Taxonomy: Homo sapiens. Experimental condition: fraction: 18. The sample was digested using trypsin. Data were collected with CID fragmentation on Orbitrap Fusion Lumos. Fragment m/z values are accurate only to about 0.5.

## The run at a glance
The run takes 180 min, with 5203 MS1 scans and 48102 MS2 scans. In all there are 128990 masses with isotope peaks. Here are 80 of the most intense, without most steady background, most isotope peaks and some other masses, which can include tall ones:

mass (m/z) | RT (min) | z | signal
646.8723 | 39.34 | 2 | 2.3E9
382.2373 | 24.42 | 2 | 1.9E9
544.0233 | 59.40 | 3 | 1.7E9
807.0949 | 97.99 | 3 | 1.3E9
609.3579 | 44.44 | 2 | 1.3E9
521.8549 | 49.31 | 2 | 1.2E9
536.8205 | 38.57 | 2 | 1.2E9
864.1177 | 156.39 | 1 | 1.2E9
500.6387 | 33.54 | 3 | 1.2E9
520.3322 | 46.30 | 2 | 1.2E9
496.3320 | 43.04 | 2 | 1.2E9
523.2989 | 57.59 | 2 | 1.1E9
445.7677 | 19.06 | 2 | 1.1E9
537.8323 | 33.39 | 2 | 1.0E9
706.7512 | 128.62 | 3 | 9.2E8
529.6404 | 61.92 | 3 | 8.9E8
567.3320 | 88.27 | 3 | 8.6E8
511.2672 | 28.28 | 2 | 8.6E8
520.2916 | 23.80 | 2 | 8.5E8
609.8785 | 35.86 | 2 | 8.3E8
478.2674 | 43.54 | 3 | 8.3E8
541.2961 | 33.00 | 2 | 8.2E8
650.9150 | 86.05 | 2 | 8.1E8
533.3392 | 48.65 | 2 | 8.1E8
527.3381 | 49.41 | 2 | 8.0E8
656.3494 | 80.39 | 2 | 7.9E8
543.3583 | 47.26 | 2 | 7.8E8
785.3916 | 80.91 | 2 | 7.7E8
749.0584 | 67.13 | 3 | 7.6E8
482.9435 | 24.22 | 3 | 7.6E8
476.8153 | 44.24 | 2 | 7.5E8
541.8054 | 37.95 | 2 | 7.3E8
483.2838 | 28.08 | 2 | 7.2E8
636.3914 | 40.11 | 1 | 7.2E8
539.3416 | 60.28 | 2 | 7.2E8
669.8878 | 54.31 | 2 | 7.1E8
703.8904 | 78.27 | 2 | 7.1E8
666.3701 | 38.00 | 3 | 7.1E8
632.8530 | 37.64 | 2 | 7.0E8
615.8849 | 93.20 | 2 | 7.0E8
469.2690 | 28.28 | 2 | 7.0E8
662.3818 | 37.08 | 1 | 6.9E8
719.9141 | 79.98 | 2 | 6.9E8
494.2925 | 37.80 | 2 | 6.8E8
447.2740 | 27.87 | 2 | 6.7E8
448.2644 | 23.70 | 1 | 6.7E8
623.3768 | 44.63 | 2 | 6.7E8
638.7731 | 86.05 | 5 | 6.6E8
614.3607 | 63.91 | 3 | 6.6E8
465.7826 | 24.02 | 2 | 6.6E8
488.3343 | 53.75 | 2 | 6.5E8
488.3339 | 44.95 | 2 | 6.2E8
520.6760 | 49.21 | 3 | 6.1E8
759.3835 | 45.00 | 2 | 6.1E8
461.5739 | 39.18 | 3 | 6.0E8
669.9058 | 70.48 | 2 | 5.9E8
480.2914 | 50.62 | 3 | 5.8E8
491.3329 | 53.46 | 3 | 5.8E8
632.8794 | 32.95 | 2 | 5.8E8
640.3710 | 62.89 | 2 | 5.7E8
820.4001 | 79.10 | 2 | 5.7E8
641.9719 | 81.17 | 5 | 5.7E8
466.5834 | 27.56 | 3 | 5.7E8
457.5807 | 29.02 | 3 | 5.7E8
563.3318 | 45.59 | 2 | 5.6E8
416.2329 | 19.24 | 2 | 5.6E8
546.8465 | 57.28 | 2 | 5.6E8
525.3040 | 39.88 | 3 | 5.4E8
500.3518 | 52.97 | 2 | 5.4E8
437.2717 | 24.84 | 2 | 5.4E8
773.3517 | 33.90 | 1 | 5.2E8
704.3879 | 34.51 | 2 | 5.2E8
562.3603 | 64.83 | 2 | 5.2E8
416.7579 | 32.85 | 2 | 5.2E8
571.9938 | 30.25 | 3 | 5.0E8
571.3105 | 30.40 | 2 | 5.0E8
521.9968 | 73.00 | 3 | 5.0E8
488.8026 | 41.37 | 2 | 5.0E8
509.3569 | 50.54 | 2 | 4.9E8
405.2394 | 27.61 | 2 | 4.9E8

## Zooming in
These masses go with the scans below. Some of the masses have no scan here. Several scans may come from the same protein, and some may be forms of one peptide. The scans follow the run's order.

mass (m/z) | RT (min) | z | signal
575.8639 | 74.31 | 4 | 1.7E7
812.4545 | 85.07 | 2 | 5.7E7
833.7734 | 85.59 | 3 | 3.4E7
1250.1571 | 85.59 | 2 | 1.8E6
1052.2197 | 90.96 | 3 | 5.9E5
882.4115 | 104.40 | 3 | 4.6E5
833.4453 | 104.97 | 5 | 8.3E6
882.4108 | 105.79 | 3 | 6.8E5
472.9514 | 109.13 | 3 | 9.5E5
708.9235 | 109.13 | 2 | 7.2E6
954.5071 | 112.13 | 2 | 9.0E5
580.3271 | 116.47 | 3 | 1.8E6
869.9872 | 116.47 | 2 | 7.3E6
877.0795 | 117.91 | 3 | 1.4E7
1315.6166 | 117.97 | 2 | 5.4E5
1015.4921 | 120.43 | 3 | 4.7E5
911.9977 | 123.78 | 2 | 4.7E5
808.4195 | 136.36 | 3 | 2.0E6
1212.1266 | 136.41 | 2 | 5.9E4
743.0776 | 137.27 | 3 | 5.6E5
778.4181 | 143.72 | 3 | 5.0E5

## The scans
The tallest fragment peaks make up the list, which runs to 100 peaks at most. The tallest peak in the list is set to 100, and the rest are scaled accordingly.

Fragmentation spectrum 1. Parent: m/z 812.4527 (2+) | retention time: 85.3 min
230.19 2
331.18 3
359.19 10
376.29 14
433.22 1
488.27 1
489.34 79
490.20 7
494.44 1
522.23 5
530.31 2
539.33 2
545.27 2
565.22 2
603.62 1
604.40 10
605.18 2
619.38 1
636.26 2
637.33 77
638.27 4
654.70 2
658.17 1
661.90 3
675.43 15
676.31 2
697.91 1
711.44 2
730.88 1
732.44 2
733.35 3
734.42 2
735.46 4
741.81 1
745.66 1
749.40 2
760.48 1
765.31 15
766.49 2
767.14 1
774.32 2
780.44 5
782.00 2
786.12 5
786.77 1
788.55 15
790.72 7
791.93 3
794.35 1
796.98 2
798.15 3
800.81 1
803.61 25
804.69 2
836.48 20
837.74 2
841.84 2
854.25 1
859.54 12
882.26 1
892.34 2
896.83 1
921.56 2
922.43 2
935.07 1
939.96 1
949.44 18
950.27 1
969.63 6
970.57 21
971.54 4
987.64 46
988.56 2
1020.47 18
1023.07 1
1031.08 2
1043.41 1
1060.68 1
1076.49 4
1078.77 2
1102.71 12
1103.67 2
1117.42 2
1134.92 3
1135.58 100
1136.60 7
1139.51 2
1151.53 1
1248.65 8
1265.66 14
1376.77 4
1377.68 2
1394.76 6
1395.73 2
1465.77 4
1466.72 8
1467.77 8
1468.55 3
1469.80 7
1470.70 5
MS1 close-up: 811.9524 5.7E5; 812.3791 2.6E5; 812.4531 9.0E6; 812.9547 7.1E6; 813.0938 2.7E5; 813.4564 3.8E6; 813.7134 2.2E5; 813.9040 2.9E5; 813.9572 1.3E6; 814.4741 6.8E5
What each peak is: y1 +K[+229.1629] at 376.29 | y2 +L at 489.34 | y3 +D at 604.40 | y4 +A at 675.43 | y5 +L at 788.55 | y6 +A at 859.54 | y7 +Q at 987.64 | y8 +D at 1102.71 | y9 +Y at 1265.66 | b1 +[+229.1629]-E at 359.19 | b2 +Y at 522.23 | b3 +D at 637.33 | b4 +Q at 765.31 | b5 +A at 836.48 | b6 +L at 949.44 | b7 +A at 1020.47 | b8 +D at 1135.58 | y7-H2O at 969.63 | y7-NH3 at 970.57 | a1 at 331.18 | a6 at 921.56 | precursor-H2O++ at 803.61 | y2 isotope at 490.20 | b3 isotope at 638.27 | y4 isotope at 676.31 | b4 isotope at 766.49 | b6 isotope at 950.27 | y7-NH3 isotope at 971.54 | y7 isotope at 988.56 | y8 isotope at 1103.67 | b8 isotope at 1136.60
Best candidate: [+229.1629]-EYDQALADLK[+229.1629]
Confidence: confident, 99%
Other contenders: nothing close
Protein: Peptidyl-prolyl cis-trans isomerase D (PPID, Q08752)

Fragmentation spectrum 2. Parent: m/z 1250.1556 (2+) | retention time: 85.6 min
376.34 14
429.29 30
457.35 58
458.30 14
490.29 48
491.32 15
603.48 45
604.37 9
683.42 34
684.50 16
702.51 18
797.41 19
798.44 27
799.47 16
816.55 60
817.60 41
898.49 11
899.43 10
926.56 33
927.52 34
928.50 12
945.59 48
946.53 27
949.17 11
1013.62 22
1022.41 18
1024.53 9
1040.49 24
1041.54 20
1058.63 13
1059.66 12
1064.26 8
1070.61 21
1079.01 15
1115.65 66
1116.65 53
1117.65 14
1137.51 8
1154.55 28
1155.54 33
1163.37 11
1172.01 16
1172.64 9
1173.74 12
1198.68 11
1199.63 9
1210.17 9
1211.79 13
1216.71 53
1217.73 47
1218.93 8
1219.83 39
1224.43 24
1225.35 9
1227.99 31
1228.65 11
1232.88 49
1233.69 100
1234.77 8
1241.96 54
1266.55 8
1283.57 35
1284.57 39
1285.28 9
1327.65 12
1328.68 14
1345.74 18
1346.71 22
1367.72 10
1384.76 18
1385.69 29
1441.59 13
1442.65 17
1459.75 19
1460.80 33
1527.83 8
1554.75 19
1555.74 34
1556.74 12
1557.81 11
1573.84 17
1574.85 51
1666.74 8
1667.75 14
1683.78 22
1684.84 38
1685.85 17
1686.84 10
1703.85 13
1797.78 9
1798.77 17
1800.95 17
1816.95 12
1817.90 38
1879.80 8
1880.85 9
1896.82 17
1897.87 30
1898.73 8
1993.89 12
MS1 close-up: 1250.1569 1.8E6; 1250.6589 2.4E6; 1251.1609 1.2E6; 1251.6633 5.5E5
What each peak is: y1 +K[+229.1629] at 376.34 | y2 +N at 490.29 | y3 +I at 603.48 | y4 +V at 702.51 | y5 +N at 816.55 | y6 +E at 945.59 | y7 +L at 1058.63 | y8 +G at 1115.65 | y9 +T at 1216.71 | y10 +E at 1345.74 | y11 +N at 1459.75 | y12 +N at 1573.84 | y14 +NE at 1816.95 | b2 +[+229.1629]-NL at 457.35 | b4 +PE at 683.42 | b5 +N at 797.41 | b6 +E at 926.56 | b7 +N at 1040.49 | b8 +N at 1154.55 | b9 +E at 1283.57 | b10 +T at 1384.76 | b11 +G at 1441.59 | b12 +L at 1554.75 | b13 +E at 1683.78 | b14 +N at 1797.78 | b15 +V at 1896.82 | y5-H2O at 798.44 | y6-H2O at 927.52 | y9-H2O at 1198.68 | b8-NH3 at 1137.51 | b9-NH3 at 1266.55 | b10-NH3 at 1367.72 | b13-NH3 at 1666.74 | b15-NH3 at 1879.80 | a2 at 429.29 | a6 at 898.49 | b2 isotope at 458.30 | y2 isotope at 491.32 | y3 isotope at 604.37 | y6-H2O isotope at 928.50 | y6 isotope at 946.53 | b7 isotope at 1041.54 | y8 isotope at 1116.65 | y9-H2O isotope at 1199.63 | y9 isotope at 1217.73 | b15-NH3 isotope at 1880.85
Best candidate: [+229.1629]-NLPENENNETGLENVINK[+229.1629]
Confidence: confident, 99%
Other contenders: nothing close
Protein: E3 ubiquitin-protein ligase UBR1 (UBR1, Q8IWV7)

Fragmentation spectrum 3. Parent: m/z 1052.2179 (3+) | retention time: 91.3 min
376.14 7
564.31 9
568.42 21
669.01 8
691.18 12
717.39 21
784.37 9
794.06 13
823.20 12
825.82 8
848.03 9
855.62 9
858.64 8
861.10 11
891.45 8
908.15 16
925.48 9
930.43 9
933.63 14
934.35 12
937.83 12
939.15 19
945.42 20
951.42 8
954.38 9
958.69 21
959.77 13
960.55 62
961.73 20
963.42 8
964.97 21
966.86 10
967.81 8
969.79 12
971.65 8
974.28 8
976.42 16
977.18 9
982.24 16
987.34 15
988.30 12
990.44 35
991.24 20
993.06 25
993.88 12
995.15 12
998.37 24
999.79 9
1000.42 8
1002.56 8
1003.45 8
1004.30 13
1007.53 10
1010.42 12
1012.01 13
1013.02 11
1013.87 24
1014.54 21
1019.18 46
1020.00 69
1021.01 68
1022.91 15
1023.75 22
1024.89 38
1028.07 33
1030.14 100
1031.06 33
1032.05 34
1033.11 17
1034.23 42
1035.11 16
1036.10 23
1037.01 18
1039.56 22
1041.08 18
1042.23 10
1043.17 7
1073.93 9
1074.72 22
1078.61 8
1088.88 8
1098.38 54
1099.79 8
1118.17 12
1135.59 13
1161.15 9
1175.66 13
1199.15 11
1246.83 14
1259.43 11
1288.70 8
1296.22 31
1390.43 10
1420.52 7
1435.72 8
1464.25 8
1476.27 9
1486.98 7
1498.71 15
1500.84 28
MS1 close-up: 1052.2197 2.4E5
What each peak is: y1 +K[+229.1629] at 376.14 | y3 +MG at 564.31 | y7 at 960.55 | y8 +N at 1074.72 | y9 +T at 1175.66 | y10 +L at 1288.70 | y17++ at 1010.42 | b7 at 1135.59 | b7++ at 568.42 | b12++ at 825.82 | b14++ +SE at 934.35 | b15++ +L at 990.44 | b16++ +T at 1041.08 | b17++ +N at 1098.38 | b20++ +PEA at 1246.83 | b21++ +V at 1296.22 | b23++ +MG at 1390.43 | b16-H2O++ at 1032.05 | b10++ or y5-NH3 at 717.39 | y7 isotope at 961.73
Best candidate: [+229.1629]-GFVASSK[+229.1629]PSNGC[+57.0215]SELTNPEAVMGK[+229.1629]
Confidence: confident, 99%
Other contenders: nothing close
Protein: ER degradation-enhancing alpha-mannosidase-like protein 3 (EDEM3, Q9BZQ6)

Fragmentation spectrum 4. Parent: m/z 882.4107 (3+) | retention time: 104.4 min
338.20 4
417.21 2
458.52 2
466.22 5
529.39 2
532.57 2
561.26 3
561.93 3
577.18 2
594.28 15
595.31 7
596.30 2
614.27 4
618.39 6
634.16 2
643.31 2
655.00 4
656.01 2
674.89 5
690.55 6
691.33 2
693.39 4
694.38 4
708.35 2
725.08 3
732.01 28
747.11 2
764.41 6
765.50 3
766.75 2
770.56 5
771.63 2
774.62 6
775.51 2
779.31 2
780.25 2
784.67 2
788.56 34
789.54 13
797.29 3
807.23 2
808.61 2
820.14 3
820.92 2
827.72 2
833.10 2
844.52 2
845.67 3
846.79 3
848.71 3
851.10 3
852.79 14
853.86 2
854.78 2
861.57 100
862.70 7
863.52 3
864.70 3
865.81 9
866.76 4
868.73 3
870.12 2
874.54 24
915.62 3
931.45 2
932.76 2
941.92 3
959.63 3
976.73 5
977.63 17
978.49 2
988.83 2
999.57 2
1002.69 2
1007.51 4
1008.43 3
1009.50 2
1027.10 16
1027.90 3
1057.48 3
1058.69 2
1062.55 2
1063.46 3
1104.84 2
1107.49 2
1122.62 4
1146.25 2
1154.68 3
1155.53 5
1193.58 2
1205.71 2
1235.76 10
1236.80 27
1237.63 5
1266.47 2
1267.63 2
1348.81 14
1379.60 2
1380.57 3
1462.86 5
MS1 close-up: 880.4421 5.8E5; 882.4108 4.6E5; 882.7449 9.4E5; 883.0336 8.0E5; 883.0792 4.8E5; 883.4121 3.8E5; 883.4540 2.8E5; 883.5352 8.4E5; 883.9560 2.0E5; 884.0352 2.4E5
What each peak is: y2 +YR at 338.20 | y3 +Q at 466.22 | y4 +Q at 594.28 | y5 +V at 693.39 | y6 +A at 764.41 | y8 +QD at 1007.51 | y14++ at 865.81 | y19++ at 1122.62 | b4 at 614.27 | b6 +TE at 844.52 | b7 +A at 915.62 | b19++ at 1154.68 | b20++ +Y at 1235.76 | y7-H2O at 861.57 | y4 isotope at 595.31 | y6 isotope at 765.50 | y7-H2O isotope at 862.70 | y8 isotope at 1008.43
Best candidate: [+229.1629]-DGVLTEAM[+15.9949]MDAC[+57.0215]VQDAVQQYR
Confidence: likely, 80%
Other contenders: [+229.1629]-DGVLTEAMM[+15.9949]DAC[+57.0215]VQDAVQQYR - unlikely, 20%
Same sequence; the site is what is uncertain.
Protein: ATPase family AAA domain-containing protein 3B (ATAD3B, Q5T9A4)

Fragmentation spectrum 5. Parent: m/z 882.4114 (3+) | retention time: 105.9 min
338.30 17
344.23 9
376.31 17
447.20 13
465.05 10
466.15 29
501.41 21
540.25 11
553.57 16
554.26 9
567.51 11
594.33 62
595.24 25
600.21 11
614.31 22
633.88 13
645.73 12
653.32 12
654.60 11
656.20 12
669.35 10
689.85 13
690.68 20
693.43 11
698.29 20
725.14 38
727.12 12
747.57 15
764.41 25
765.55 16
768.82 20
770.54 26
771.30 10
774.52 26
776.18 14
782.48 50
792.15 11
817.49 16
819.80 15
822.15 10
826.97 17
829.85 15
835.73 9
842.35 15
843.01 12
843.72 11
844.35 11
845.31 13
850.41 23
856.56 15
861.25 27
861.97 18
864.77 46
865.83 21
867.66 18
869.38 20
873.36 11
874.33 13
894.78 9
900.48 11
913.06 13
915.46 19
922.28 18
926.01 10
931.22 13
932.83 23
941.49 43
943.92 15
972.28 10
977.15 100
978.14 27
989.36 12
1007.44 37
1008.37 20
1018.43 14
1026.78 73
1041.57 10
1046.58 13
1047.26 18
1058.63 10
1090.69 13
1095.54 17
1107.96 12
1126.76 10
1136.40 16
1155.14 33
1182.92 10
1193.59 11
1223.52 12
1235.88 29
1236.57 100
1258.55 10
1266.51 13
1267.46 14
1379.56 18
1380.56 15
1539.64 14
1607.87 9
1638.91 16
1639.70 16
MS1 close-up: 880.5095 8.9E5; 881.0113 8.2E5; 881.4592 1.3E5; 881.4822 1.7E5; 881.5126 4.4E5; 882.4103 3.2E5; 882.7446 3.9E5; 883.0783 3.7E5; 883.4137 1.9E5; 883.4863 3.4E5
What each peak is: y3 +QYR at 466.15 | y4 +Q at 594.33 | y5 +V at 693.43 | y6 +A at 764.41 | y8 +QD at 1007.44 | y10 +C[+57.0215]V at 1266.51 | y10++ at 633.88 | y11++ +A at 669.35 | b4 at 614.31 | b6 +TE at 844.35 | b7 +A at 915.46 | b8 +M at 1046.58 | b9 +M[+15.9949] at 1193.59 | b11 +DA at 1379.56 | b12 +C[+57.0215] at 1539.64 | b12++ at 770.54 | b13++ +V at 819.80 | b15++ +QD at 941.49 | b16++ +A at 977.15 | b17++ +V at 1026.78 | b18++ +Q at 1090.69 | y4 isotope at 595.24 | y8 isotope at 1008.37 | b11 isotope at 1380.56
Best candidate: [+229.1629]-DGVLTEAMM[+15.9949]DAC[+57.0215]VQDAVQQYR
Confidence: likely, 75%
Other contenders: [+229.1629]-DGVLTEAM[+15.9949]MDAC[+57.0215]VQDAVQQYR - unlikely, 20%
Same sequence; the site is what is uncertain.
Protein: ATPase family AAA domain-containing protein 3B (ATAD3B, Q5T9A4)

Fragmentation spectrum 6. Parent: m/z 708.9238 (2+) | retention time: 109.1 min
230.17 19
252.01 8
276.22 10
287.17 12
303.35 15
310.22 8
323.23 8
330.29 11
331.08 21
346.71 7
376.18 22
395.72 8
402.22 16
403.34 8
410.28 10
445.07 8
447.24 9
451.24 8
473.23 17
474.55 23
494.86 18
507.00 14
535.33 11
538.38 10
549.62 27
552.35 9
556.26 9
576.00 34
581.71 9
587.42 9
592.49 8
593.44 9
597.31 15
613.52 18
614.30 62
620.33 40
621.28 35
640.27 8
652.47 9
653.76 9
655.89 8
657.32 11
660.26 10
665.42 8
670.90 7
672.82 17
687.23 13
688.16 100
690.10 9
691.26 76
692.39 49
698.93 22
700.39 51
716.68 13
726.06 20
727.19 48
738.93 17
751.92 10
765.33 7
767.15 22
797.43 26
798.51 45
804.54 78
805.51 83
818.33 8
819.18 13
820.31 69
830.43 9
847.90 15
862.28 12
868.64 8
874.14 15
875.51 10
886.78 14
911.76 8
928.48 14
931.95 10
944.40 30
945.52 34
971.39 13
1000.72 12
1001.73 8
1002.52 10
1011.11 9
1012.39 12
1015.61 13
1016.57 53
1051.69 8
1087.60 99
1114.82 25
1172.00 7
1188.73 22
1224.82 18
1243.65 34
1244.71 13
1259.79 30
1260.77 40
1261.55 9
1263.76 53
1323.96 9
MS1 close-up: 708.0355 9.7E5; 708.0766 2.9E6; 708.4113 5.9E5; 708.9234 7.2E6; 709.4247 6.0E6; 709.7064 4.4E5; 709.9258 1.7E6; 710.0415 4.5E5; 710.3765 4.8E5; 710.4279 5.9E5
What each peak is: y7 at 797.43 | y8 +F at 944.40 | y9 +A at 1015.61 | b1 +[+229.1629]-T at 331.08 | b2 +A at 402.22 | b3 +A at 473.23 | b4 +F at 620.33 | b5 +A at 691.26 | b6 +L at 804.54 | b8 +PV at 1000.72 | y2-NH3 at 287.17 | a4 at 592.49 | b8 isotope at 1001.73
Best candidate: [+229.1629]-TAAFALPVLER
Confidence: confident, 99%
Other contenders: nothing close
Protein: Probable ATP-dependent RNA helicase DDX27 (DDX27, Q96GQ7)

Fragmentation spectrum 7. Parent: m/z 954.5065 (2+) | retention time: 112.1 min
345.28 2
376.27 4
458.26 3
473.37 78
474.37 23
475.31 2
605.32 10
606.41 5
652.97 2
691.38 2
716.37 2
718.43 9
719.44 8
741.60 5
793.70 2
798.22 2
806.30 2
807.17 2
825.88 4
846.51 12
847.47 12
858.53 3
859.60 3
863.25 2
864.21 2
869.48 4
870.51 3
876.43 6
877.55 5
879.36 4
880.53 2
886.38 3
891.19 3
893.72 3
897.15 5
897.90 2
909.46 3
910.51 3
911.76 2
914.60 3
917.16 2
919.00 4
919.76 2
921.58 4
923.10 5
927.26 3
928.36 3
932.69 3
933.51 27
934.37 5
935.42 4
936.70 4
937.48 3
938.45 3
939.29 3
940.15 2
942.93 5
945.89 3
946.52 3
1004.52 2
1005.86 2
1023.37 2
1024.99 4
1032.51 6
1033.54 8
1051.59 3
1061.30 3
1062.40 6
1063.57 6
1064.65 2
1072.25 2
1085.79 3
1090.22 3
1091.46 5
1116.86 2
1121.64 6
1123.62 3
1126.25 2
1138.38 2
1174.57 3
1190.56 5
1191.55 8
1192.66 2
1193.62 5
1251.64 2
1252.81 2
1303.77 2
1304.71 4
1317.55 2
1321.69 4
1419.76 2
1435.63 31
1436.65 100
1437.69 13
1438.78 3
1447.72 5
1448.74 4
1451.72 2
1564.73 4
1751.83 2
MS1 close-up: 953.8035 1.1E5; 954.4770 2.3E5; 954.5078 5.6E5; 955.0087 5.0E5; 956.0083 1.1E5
What each peak is: y1 +K[+229.1629] at 376.27 | y2 +P at 473.37 | y4 +QD at 716.37 | y5 +C[+57.0215] at 876.43 | y7 +QW at 1190.56 | b1 +[+229.1629]-D at 345.28 | b2 +L at 458.26 | b3 +F at 605.32 | b4 +I at 718.43 | b5 +Q at 846.51 | b6 +W at 1032.51 | b9 +C[+57.0215]QD at 1435.63 | b7-H2O at 1174.57 | a6 at 1004.52 | y2 isotope at 474.37 | b3 isotope at 606.41
Best candidate: [+229.1629]-DLFIQWC[+57.0215]QDPK[+229.1629]
Confidence: confident, 99%
Other contenders: nothing close
Protein: Cleavage and polyadenylation specificity factor subunit 2 (CPSF2, Q9P2I0)

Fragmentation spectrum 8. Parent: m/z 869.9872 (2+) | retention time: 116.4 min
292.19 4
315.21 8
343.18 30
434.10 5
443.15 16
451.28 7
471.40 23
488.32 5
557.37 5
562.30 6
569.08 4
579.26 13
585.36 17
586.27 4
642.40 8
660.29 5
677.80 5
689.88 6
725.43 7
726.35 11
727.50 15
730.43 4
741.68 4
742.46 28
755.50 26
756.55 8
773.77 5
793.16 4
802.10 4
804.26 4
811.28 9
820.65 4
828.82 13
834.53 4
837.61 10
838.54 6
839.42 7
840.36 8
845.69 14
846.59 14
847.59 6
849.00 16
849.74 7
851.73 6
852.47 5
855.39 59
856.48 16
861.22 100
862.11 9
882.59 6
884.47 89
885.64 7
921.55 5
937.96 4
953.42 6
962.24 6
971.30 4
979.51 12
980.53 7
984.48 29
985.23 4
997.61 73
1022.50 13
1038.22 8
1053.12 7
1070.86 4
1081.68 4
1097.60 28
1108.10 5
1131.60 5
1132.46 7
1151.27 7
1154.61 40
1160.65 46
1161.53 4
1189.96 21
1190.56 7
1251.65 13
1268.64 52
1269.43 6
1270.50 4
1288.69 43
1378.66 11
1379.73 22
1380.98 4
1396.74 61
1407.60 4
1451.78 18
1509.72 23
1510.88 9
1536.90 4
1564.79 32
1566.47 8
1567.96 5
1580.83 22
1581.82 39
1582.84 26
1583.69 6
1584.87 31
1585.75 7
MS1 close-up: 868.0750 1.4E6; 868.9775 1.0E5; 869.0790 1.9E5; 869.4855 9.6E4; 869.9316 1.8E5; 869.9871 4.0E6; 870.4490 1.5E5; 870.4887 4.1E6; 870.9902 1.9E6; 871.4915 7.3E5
What each peak is: y3 +YLR at 451.28 | y4 +Q at 579.26 | y5 +Y at 742.46 | y6 +I at 855.39 | y7 +E at 984.48 | y8 +L at 1097.60 | y9 +G at 1154.61 | y10 +N at 1268.64 | y11 +Q at 1396.74 | b1 +[+229.1629]-L at 343.18 | b2 +Q at 471.40 | b3 +N at 585.36 | b4 +G at 642.40 | b5 +L at 755.50 | b6 +E at 884.47 | b7 +I at 997.61 | b8 +Y at 1160.65 | b9 +Q at 1288.69 | b10 +Y at 1451.78 | b11 +L at 1564.79 | y4-NH3 at 562.30 | y5-NH3 at 725.43 | y10-NH3 at 1251.65 | y11-H2O at 1378.66 | y11-NH3 at 1379.73 | b7-H2O at 979.51 | a1 at 315.21 | a3 at 557.37 | a5 at 727.50 | a11 at 1536.90 | precursor-H2O++ at 861.22 | b3 isotope at 586.27 | b5 isotope at 756.55 | y6 isotope at 856.48 | b6 isotope at 885.64 | b8 isotope at 1161.53
Best candidate: [+229.1629]-LQNGLEIYQYLR
Confidence: confident, 99%
Other contenders: nothing close
Protein: TBC1 domain family member 2A (TBC1D2, Q9BYX2)

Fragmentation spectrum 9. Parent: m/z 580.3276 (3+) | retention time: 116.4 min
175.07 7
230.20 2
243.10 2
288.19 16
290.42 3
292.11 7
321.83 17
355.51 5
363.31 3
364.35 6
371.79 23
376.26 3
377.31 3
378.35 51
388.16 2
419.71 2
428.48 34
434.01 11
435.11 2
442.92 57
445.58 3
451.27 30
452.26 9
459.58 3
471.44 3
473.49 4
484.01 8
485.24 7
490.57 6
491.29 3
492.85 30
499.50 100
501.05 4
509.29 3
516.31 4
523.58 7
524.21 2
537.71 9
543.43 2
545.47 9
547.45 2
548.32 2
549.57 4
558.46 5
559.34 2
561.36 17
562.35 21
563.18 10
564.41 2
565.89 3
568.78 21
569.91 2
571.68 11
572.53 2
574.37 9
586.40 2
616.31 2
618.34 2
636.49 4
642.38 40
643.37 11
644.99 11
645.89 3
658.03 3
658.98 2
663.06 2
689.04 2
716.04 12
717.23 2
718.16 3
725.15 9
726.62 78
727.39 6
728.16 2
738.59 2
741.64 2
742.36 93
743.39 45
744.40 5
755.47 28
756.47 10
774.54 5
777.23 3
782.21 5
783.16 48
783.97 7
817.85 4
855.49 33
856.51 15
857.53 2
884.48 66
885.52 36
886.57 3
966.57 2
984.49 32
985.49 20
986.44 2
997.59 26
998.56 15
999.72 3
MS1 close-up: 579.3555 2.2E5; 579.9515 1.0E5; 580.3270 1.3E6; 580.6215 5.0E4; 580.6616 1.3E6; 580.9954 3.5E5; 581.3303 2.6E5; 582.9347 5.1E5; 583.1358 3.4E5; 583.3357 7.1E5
Same neutral mass as scan 8, at another charge and at about the same time. Shared peaks include that scan's b4, b5, b6, b7, y3, y5, y6 and y7.
What each peak is: y1 +R at 175.07 | y2 +L at 288.19 | y3 +Y at 451.27 | y5 +YQ at 742.36 | y5++ at 371.79 | y6 +I at 855.49 | y6++ at 428.48 | y7 +E at 984.49 | y7++ at 492.85 | b2 +[+229.1629]-LQ at 471.44 | b4 +NG at 642.38 | b4++ at 321.83 | b5 +L at 755.47 | b5++ at 378.35 | b6 +E at 884.48 | b6++ at 442.92 | b7 +I at 997.59 | b7++ at 499.50 | b9++ +YQ at 644.99 | b10++ +Y at 726.62 | b11++ +L at 783.16 | y4-H2O at 561.36 | y4-NH3 at 562.35 | y9-H2O++ at 568.78 | precursor-H2O+++ at 574.37 | y3 isotope at 452.26 | y4-NH3 isotope at 563.18 | b4 isotope at 643.37 | y5 isotope at 743.39 | b5 isotope at 756.47 | y6 isotope at 856.51 | b6 isotope at 885.52 | y7 isotope at 985.49 | b7 isotope at 998.56
Best candidate: [+229.1629]-LQNGLEIYQYLR
Confidence: confident, 99%
Other contenders: nothing close
Protein: TBC1 domain family member 2A (TBC1D2, Q9BYX2)

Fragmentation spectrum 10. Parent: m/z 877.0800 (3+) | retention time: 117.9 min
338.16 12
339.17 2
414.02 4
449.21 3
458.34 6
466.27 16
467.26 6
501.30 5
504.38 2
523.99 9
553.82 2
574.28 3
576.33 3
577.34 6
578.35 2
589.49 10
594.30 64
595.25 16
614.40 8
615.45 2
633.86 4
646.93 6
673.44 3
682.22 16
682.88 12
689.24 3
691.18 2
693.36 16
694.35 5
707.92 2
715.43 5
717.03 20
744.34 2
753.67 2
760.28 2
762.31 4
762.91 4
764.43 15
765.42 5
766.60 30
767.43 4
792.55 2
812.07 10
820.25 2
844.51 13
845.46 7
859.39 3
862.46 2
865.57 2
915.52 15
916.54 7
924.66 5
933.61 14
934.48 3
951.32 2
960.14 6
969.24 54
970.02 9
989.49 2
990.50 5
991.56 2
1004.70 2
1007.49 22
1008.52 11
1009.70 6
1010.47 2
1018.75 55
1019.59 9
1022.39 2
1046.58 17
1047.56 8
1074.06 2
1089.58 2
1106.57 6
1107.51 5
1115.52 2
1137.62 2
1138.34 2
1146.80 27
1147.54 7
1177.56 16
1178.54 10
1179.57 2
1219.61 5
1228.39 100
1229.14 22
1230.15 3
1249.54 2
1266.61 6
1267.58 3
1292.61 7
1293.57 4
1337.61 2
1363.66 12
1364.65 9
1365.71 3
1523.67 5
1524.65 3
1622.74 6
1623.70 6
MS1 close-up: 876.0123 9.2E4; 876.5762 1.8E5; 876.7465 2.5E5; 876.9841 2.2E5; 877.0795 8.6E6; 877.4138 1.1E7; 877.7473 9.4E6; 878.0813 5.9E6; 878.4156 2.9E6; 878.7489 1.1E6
What each peak is: y2 +YR at 338.16 | y3 +Q at 466.27 | y4 +Q at 594.30 | y5 +V at 693.36 | y6 +A at 764.43 | y8 +QD at 1007.49 | y9 +V at 1106.57 | y10 +C[+57.0215] at 1266.61 | y10++ at 633.86 | y11 +A at 1337.61 | b3 +[+229.1629]-DGV at 501.30 | b4 +L at 614.40 | b5 +T at 715.43 | b6 +E at 844.51 | b7 +A at 915.52 | b8 +M at 1046.58 | b8++ at 523.99 | b9 +M at 1177.56 | b9++ at 589.49 | b10 +D at 1292.61 | b10++ at 646.93 | b11 +A at 1363.66 | b11++ at 682.22 | b12 +C[+57.0215] at 1523.67 | b12++ at 762.31 | b13 +V at 1622.74 | b13++ at 812.07 | b15++ +QD at 933.61 | b16++ +A at 969.24 | b17++ +V at 1018.75 | b19++ +QQ at 1146.80 | b20++ +Y at 1228.39 | y3-NH3 at 449.21 | y4-H2O at 576.33 | y4-NH3 at 577.34 | y7-NH3 at 862.46 | y8-NH3 at 990.50 | b11-H2O++ at 673.44 | y3 isotope at 467.26 | y4-NH3 isotope at 578.35 | y4 isotope at 595.25 | b4 isotope at 615.45 | y5 isotope at 694.35 | y6 isotope at 765.42 | b6 isotope at 845.46 | b7 isotope at 916.54 | y8-NH3 isotope at 991.56 | b8 isotope at 1047.56 | y9 isotope at 1107.51 | b9 isotope at 1178.54 | y10 isotope at 1267.58 | b10 isotope at 1293.57 | b11 isotope at 1364.65 | b12 isotope at 1524.65 | b13 isotope at 1623.70
Best candidate: [+229.1629]-DGVLTEAMMDAC[+57.0215]VQDAVQQYR
Confidence: confident, 99%
Other contenders: nothing close
Protein: ATPase family AAA domain-containing protein 3B (ATAD3B, Q5T9A4)

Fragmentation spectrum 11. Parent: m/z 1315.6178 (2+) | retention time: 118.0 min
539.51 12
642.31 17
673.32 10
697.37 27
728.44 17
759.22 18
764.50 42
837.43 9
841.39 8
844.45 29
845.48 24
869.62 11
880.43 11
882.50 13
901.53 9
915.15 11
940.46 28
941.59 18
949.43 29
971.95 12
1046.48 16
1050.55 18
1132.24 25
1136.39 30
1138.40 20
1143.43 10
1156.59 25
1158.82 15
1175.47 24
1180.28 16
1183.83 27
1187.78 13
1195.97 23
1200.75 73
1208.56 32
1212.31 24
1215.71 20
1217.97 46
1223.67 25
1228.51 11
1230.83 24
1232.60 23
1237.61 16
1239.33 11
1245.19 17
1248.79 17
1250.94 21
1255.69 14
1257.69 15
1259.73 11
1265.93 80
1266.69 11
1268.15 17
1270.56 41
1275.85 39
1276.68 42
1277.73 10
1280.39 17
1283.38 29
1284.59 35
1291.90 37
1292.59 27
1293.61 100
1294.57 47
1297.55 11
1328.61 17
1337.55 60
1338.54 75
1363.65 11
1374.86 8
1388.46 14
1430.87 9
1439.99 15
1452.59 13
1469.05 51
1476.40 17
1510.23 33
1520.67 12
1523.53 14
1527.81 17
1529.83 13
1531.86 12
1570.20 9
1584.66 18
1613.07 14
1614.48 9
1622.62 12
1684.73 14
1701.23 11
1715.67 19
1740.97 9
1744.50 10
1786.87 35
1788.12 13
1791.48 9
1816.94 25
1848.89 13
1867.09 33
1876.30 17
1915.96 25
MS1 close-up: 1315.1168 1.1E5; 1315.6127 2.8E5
What each peak is: y6 at 764.50 | y11 at 1337.55 | y12 +D at 1452.59 | b6 at 844.45 | b8 +AM at 1046.48 | b10 +MD at 1292.59 | b11 +A at 1363.65 | b12 +C[+57.0215] at 1523.53 | b13 +V at 1622.62 | b5-H2O at 697.37
Best candidate: [+229.1629]-DGVLTEAMMDAC[+57.0215]VQDAVQQYR at M+1
Confidence: likely, 80%
Other contenders: something unlisted - unlikely, 20%
Protein: ATPase family AAA domain-containing protein 3B (ATAD3B, Q5T9A4), if the peptide is right

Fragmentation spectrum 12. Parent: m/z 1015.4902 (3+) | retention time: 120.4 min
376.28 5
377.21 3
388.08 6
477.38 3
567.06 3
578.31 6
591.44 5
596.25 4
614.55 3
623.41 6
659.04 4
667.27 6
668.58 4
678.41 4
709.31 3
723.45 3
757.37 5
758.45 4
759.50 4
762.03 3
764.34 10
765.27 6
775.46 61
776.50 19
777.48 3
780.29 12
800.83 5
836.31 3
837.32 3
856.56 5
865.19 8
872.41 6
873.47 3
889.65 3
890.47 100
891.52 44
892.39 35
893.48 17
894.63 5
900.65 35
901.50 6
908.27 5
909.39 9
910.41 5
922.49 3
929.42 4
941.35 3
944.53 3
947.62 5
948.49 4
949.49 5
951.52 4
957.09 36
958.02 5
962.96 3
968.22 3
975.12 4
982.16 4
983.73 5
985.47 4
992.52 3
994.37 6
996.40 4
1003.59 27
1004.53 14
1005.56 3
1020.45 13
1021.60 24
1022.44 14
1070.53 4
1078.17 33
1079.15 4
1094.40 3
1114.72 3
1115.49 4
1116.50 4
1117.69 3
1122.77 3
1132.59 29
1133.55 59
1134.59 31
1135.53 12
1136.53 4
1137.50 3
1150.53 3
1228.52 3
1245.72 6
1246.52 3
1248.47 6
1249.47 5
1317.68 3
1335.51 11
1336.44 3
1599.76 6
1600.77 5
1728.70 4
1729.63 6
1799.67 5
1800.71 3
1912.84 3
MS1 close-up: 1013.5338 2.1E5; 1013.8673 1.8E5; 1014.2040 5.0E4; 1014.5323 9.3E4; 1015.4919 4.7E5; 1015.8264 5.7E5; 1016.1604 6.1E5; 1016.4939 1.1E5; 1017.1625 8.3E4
What each peak is: y1 +K[+229.1629] at 376.28 | y2 +T at 477.38 | y3 +N at 591.44 | y4 +S at 678.41 | y5 +P at 775.46 | y6 +D at 890.47 | y7 +L at 1003.59 | y8 +E at 1132.59 | y9 +L at 1245.72 | y11++ +EA at 723.45 | y12++ +L at 780.29 | b3 +[+229.1629]-M[+15.9949]SN at 578.31 | b4 +W at 764.34 | b6 +QG at 949.49 | b7 +A at 1020.45 | b8 +I at 1133.55 | b10 +DS at 1335.51 | b12 +C[+47.9847]L at 1599.76 | b13 +E at 1728.70 | b13++ at 865.19 | b14 +A at 1799.67 | b14++ at 900.65 | b15 +L at 1912.84 | b15++ at 957.09 | b16++ +E at 1021.60 | b17++ +L at 1078.17 | y6-H2O at 872.41 | b10-H2O at 1317.68 | b4 isotope at 765.27 | y5 isotope at 776.50 | y6 isotope at 891.52 | y7 isotope at 1004.53 | b8 isotope at 1134.59 | b10 isotope at 1336.44 | b12 isotope at 1600.77 | b14 isotope at 1800.71
Best candidate: [+229.1629]-M[+15.9949]SNWQGAIDSC[+47.9847]LEALELDPSNTK[+229.1629]
Confidence: probable, 85%
Other contenders: something unlisted - unlikely, 15%
Protein: Peptidyl-prolyl cis-trans isomerase D (PPID, Q08752)

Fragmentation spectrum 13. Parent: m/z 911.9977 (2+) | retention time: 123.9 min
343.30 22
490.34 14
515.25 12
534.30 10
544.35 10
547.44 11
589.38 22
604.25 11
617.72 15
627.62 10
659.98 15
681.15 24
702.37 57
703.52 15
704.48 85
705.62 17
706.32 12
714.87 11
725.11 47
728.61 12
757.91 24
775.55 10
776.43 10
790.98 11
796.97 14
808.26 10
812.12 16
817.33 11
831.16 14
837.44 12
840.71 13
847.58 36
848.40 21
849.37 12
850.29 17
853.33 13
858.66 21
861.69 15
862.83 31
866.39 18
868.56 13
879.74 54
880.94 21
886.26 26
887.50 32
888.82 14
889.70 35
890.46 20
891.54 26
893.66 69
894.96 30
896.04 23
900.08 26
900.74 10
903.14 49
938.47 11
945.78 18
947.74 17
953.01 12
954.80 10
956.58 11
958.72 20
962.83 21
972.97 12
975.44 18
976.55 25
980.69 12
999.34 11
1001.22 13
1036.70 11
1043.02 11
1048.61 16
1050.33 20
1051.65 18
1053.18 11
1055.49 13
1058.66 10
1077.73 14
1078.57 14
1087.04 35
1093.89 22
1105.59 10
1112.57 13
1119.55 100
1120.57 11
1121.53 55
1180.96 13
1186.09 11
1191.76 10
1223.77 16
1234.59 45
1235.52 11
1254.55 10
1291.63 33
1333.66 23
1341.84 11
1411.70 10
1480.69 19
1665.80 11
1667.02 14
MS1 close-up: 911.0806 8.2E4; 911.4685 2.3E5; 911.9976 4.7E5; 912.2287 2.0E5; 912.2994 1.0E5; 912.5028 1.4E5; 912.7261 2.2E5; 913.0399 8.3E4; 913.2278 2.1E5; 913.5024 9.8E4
What each peak is: y6 at 702.37 | y7 +D at 817.33 | y10 +SNT at 1119.55 | y11 +N[+0.9840] at 1234.59 | y12 +V at 1333.66 | y13 +F at 1480.69 | b1 +[+229.1629]-I at 343.30 | b2 +F at 490.34 | b3 +V at 589.38 | b4 +N[+0.9840] at 704.48 | b8 at 1121.53 | b10 +VA at 1291.63 | y4-NH3 at 515.25 | b6-H2O at 887.50 | precursor-H2O++ at 903.14 | y6 isotope at 703.52 | b4 isotope at 705.62 | y10 isotope at 1120.57 | y11 isotope at 1235.52
Best candidate: [+229.1629]-IFVN[+0.9840]SNTDVAPFLR
Confidence: probable, 95%
Other contenders: nothing close
Protein: Probable ATP-dependent RNA helicase DDX27 (DDX27, Q96GQ7)

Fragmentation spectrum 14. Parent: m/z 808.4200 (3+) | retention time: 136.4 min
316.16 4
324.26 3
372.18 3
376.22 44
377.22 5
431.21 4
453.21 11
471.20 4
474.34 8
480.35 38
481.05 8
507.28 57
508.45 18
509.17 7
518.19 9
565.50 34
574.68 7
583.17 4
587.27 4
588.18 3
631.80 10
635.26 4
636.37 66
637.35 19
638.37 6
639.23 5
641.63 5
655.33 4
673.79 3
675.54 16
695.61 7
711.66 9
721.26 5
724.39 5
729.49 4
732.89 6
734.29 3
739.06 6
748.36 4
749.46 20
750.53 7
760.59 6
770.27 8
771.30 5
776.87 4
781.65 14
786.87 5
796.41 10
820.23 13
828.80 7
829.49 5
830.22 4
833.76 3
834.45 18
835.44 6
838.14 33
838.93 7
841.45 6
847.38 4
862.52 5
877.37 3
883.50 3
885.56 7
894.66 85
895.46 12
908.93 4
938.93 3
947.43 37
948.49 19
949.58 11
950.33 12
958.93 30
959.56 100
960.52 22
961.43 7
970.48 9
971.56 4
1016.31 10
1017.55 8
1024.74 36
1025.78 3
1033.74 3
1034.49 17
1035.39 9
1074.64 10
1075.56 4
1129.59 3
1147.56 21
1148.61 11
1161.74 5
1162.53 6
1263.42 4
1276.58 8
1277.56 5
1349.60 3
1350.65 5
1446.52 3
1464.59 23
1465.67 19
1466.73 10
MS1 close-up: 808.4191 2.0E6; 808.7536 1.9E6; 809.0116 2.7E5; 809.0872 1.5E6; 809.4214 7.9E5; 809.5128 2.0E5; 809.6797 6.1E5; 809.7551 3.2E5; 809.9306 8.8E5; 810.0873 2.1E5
What each peak is: y1 +K[+229.1629] at 376.22 | y2 +M at 507.28 | y3 +E at 636.37 | y4 +L at 749.46 | y5 +L at 862.52 | y6 +P at 959.56 | y6++ at 480.35 | y7 +D at 1074.64 | y8 +S at 1161.74 | y9 +D at 1276.58 | y11++ +SL at 739.06 | b4 at 721.26 | b5 +I at 834.45 | b6 +L at 947.43 | b6++ at 474.34 | b7 +S at 1034.49 | b8 +L at 1147.56 | b9++ +D at 631.80 | b10 +S at 1349.60 | b10++ at 675.54 | b11 +D at 1464.59 | b11++ at 732.89 | b12++ +P at 781.65 | b13++ +L at 838.14 | b14++ +L at 894.66 | b15++ +E at 958.93 | b16++ +M at 1024.74 | b8-H2O at 1129.59 | b8-H2O++ at 565.50 | y1 isotope at 377.22 | y2 isotope at 508.45 | y3 isotope at 637.35 | y4 isotope at 750.53 | b5 isotope at 835.44 | b6 isotope at 948.49 | y6 isotope at 960.52 | b7 isotope at 1035.39 | y7 isotope at 1075.56 | b8 isotope at 1148.61 | y9 isotope at 1277.56 | b11 isotope at 1465.67
Best candidate: [+229.1629]-SEDC[+57.0215]ILSLDSDPLLEMK[+229.1629]
Confidence: confident, 99%
Other contenders: nothing close
Protein: Wings apart-like protein homolog (WAPL, Q7Z5K2)

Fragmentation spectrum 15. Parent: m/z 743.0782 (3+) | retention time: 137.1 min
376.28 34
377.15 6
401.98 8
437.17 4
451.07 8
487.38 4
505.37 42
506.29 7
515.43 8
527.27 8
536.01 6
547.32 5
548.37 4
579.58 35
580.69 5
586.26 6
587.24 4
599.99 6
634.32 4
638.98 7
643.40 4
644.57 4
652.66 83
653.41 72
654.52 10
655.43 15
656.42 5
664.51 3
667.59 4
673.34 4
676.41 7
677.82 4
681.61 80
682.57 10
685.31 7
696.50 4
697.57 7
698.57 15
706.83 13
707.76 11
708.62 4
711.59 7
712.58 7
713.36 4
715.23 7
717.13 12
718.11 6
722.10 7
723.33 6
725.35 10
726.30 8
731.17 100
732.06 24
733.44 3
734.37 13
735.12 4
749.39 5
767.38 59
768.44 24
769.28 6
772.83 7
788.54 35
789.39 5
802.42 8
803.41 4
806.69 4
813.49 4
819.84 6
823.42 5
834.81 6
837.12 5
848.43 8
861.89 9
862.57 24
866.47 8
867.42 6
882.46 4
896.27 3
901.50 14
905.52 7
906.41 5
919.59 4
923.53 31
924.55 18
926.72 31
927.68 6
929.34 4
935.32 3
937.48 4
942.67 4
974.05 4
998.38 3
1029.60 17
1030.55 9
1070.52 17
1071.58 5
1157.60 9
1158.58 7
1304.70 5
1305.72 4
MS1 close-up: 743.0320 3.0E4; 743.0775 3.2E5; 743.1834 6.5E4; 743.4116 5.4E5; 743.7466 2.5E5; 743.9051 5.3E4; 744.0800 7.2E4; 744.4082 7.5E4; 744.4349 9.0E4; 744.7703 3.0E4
What each peak is: y1 +K[+229.1629] at 376.28 | y2 +E at 505.37 | y4 +DF at 767.38 | y5 +V at 866.47 | y6 +G at 923.53 | y7 +F at 1070.52 | b4 at 655.43 | b5 +M[+15.9949] at 802.42 | b5++ at 401.98 | b6 +V at 901.50 | b7 +Q at 1029.60 | b8 +Q at 1157.60 | b8++ at 579.58 | b9 +F at 1304.70 | b9++ at 652.66 | b10++ +G at 681.61 | b11++ +V at 731.17 | b12++ +D at 788.54 | b13++ +F at 861.89 | b14++ +E at 926.72 | y4-H2O at 749.39 | y5-H2O at 848.43 | y6-H2O at 905.52 | y1 isotope at 377.15 | b4 isotope at 656.42 | y4 isotope at 768.44 | b5 isotope at 803.41 | y6-H2O isotope at 906.41 | y6 isotope at 924.55 | b7 isotope at 1030.55 | y7 isotope at 1071.58 | b8 isotope at 1158.58 | b9 isotope at 1305.72
Best candidate: [+229.1629]-ALLQM[+15.9949]VQQFGVDFEK[+229.1629]
Confidence: confident, 99%
Other contenders: nothing close
Protein: Dynamin-2 (DNM2, P50570)

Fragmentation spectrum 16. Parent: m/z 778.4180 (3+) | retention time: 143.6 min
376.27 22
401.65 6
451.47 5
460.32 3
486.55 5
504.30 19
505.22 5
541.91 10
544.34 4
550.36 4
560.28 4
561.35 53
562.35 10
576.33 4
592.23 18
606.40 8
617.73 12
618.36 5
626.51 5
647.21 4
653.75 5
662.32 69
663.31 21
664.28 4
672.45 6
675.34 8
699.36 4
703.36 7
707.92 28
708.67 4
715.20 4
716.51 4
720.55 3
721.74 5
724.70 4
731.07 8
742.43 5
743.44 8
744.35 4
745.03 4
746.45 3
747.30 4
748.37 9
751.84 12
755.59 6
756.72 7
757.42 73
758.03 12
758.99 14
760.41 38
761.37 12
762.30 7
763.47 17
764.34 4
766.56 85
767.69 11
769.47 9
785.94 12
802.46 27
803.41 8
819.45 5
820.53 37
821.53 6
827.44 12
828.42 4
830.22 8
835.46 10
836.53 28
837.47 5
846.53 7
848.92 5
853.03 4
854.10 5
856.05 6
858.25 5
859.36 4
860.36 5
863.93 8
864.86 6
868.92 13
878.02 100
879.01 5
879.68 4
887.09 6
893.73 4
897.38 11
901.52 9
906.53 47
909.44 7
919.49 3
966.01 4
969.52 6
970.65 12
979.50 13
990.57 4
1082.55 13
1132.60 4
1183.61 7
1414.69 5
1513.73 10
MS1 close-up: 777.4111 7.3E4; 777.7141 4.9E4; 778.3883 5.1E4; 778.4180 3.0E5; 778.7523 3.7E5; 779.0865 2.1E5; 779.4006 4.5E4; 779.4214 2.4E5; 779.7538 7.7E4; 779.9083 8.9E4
What each peak is: y1 +K[+229.1629] at 376.27 | y2 +Q at 504.30 | y3 +G at 561.35 | y4 +T at 662.32 | y5 +T at 763.47 | y6 +G at 820.53 | y7 +V at 919.49 | y8 +A at 990.57 | y10++ +TC[+57.0215] at 626.51 | b6 at 969.52 | b7 +L at 1082.55 | b7++ at 541.91 | b8 +T at 1183.61 | b8++ at 592.23 | b9++ +C[+57.0215] at 672.45 | b10 +A at 1414.69 | b10++ at 707.92 | b11 +V at 1513.73 | b11++ at 757.42 | b12++ +G at 785.94 | b13++ +T at 836.53 | b14++ +T at 887.09 | y3-NH3 at 544.34 | y5-NH3 at 746.45 | y6-H2O at 802.46 | y7-H2O at 901.52 | y9-H2O at 1132.60 | y12-H2O++ at 731.07 | b11-H2O++ at 748.37 | b14-H2O++ at 878.02 | b15-H2O++ at 906.53 | a5 or b13-H2O++ at 827.44 | b16-H2O++ or y16-NH3++ at 970.65 | b16++ or y16++ at 979.50 | y2 isotope at 505.22 | y3 isotope at 562.35 | y4 isotope at 663.31 | y5 isotope at 764.34 | y6 isotope at 821.53
Best candidate: [+229.1629]-FLSFMNLTC[+57.0215]AVGTTGQK[+229.1629]
Confidence: confident, 99%
Other contenders: nothing close
Protein: Wings apart-like protein homolog (WAPL, Q7Z5K2)

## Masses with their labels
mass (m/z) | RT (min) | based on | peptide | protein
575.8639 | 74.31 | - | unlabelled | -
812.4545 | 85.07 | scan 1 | [+229.1629]-EYDQALADLK[+229.1629] | PPID
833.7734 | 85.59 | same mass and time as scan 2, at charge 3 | [+229.1629]-NLPENENNETGLENVINK[+229.1629] | UBR1
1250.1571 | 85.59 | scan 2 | [+229.1629]-NLPENENNETGLENVINK[+229.1629] | UBR1
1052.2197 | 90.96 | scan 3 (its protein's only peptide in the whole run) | [+229.1629]-GFVASSK[+229.1629]PSNGC[+57.0215]SELTNPEAVMGK[+229.1629] | EDEM3 (rests on one peptide)
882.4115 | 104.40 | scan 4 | [+229.1629]-DGVLTEAM[+15.9949]MDAC[+57.0215]VQDAVQQYR (site uncertain) | ATAD3B
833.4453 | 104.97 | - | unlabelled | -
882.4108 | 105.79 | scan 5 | [+229.1629]-DGVLTEAMM[+15.9949]DAC[+57.0215]VQDAVQQYR (site uncertain) | ATAD3B
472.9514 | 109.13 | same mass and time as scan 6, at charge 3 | [+229.1629]-TAAFALPVLER | DDX27
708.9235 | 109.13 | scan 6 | [+229.1629]-TAAFALPVLER | DDX27
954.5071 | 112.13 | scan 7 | [+229.1629]-DLFIQWC[+57.0215]QDPK[+229.1629] | CPSF2
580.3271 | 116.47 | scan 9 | [+229.1629]-LQNGLEIYQYLR | TBC1D2
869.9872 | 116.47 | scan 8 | [+229.1629]-LQNGLEIYQYLR | TBC1D2
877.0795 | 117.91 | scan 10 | [+229.1629]-DGVLTEAMMDAC[+57.0215]VQDAVQQYR | ATAD3B
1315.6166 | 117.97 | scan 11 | [+229.1629]-DGVLTEAMMDAC[+57.0215]VQDAVQQYR at M+1 (uncertain) | ATAD3B, if the peptide is right
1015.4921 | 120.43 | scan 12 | [+229.1629]-M[+15.9949]SNWQGAIDSC[+47.9847]LEALELDPSNTK[+229.1629] | PPID
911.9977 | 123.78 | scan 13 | [+229.1629]-IFVN[+0.9840]SNTDVAPFLR | DDX27
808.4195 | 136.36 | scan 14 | [+229.1629]-SEDC[+57.0215]ILSLDSDPLLEMK[+229.1629] | WAPL
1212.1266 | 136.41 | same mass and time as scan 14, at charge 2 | [+229.1629]-SEDC[+57.0215]ILSLDSDPLLEMK[+229.1629] | WAPL
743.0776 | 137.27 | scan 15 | [+229.1629]-ALLQM[+15.9949]VQQFGVDFEK[+229.1629] | DNM2
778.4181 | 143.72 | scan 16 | [+229.1629]-FLSFMNLTC[+57.0215]AVGTTGQK[+229.1629] | WAPL

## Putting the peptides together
- Scans 1 and 12: 2 peptides of Peptidyl-prolyl cis-trans isomerase D (PPID, Q08752). These scans cover residues 286-308 and 322-331 of its 370 residues.
- Scans 6 and 13: 2 peptides of Probable ATP-dependent RNA helicase DDX27 (DDX27, Q96GQ7). These scans cover residues 238-248 and 392-405 of its 765 residues.
- Scans 14 and 16: 2 peptides of Wings apart-like protein homolog (WAPL, Q7Z5K2). These scans cover residues 248-264 and 1162-1178 of its 1190 residues.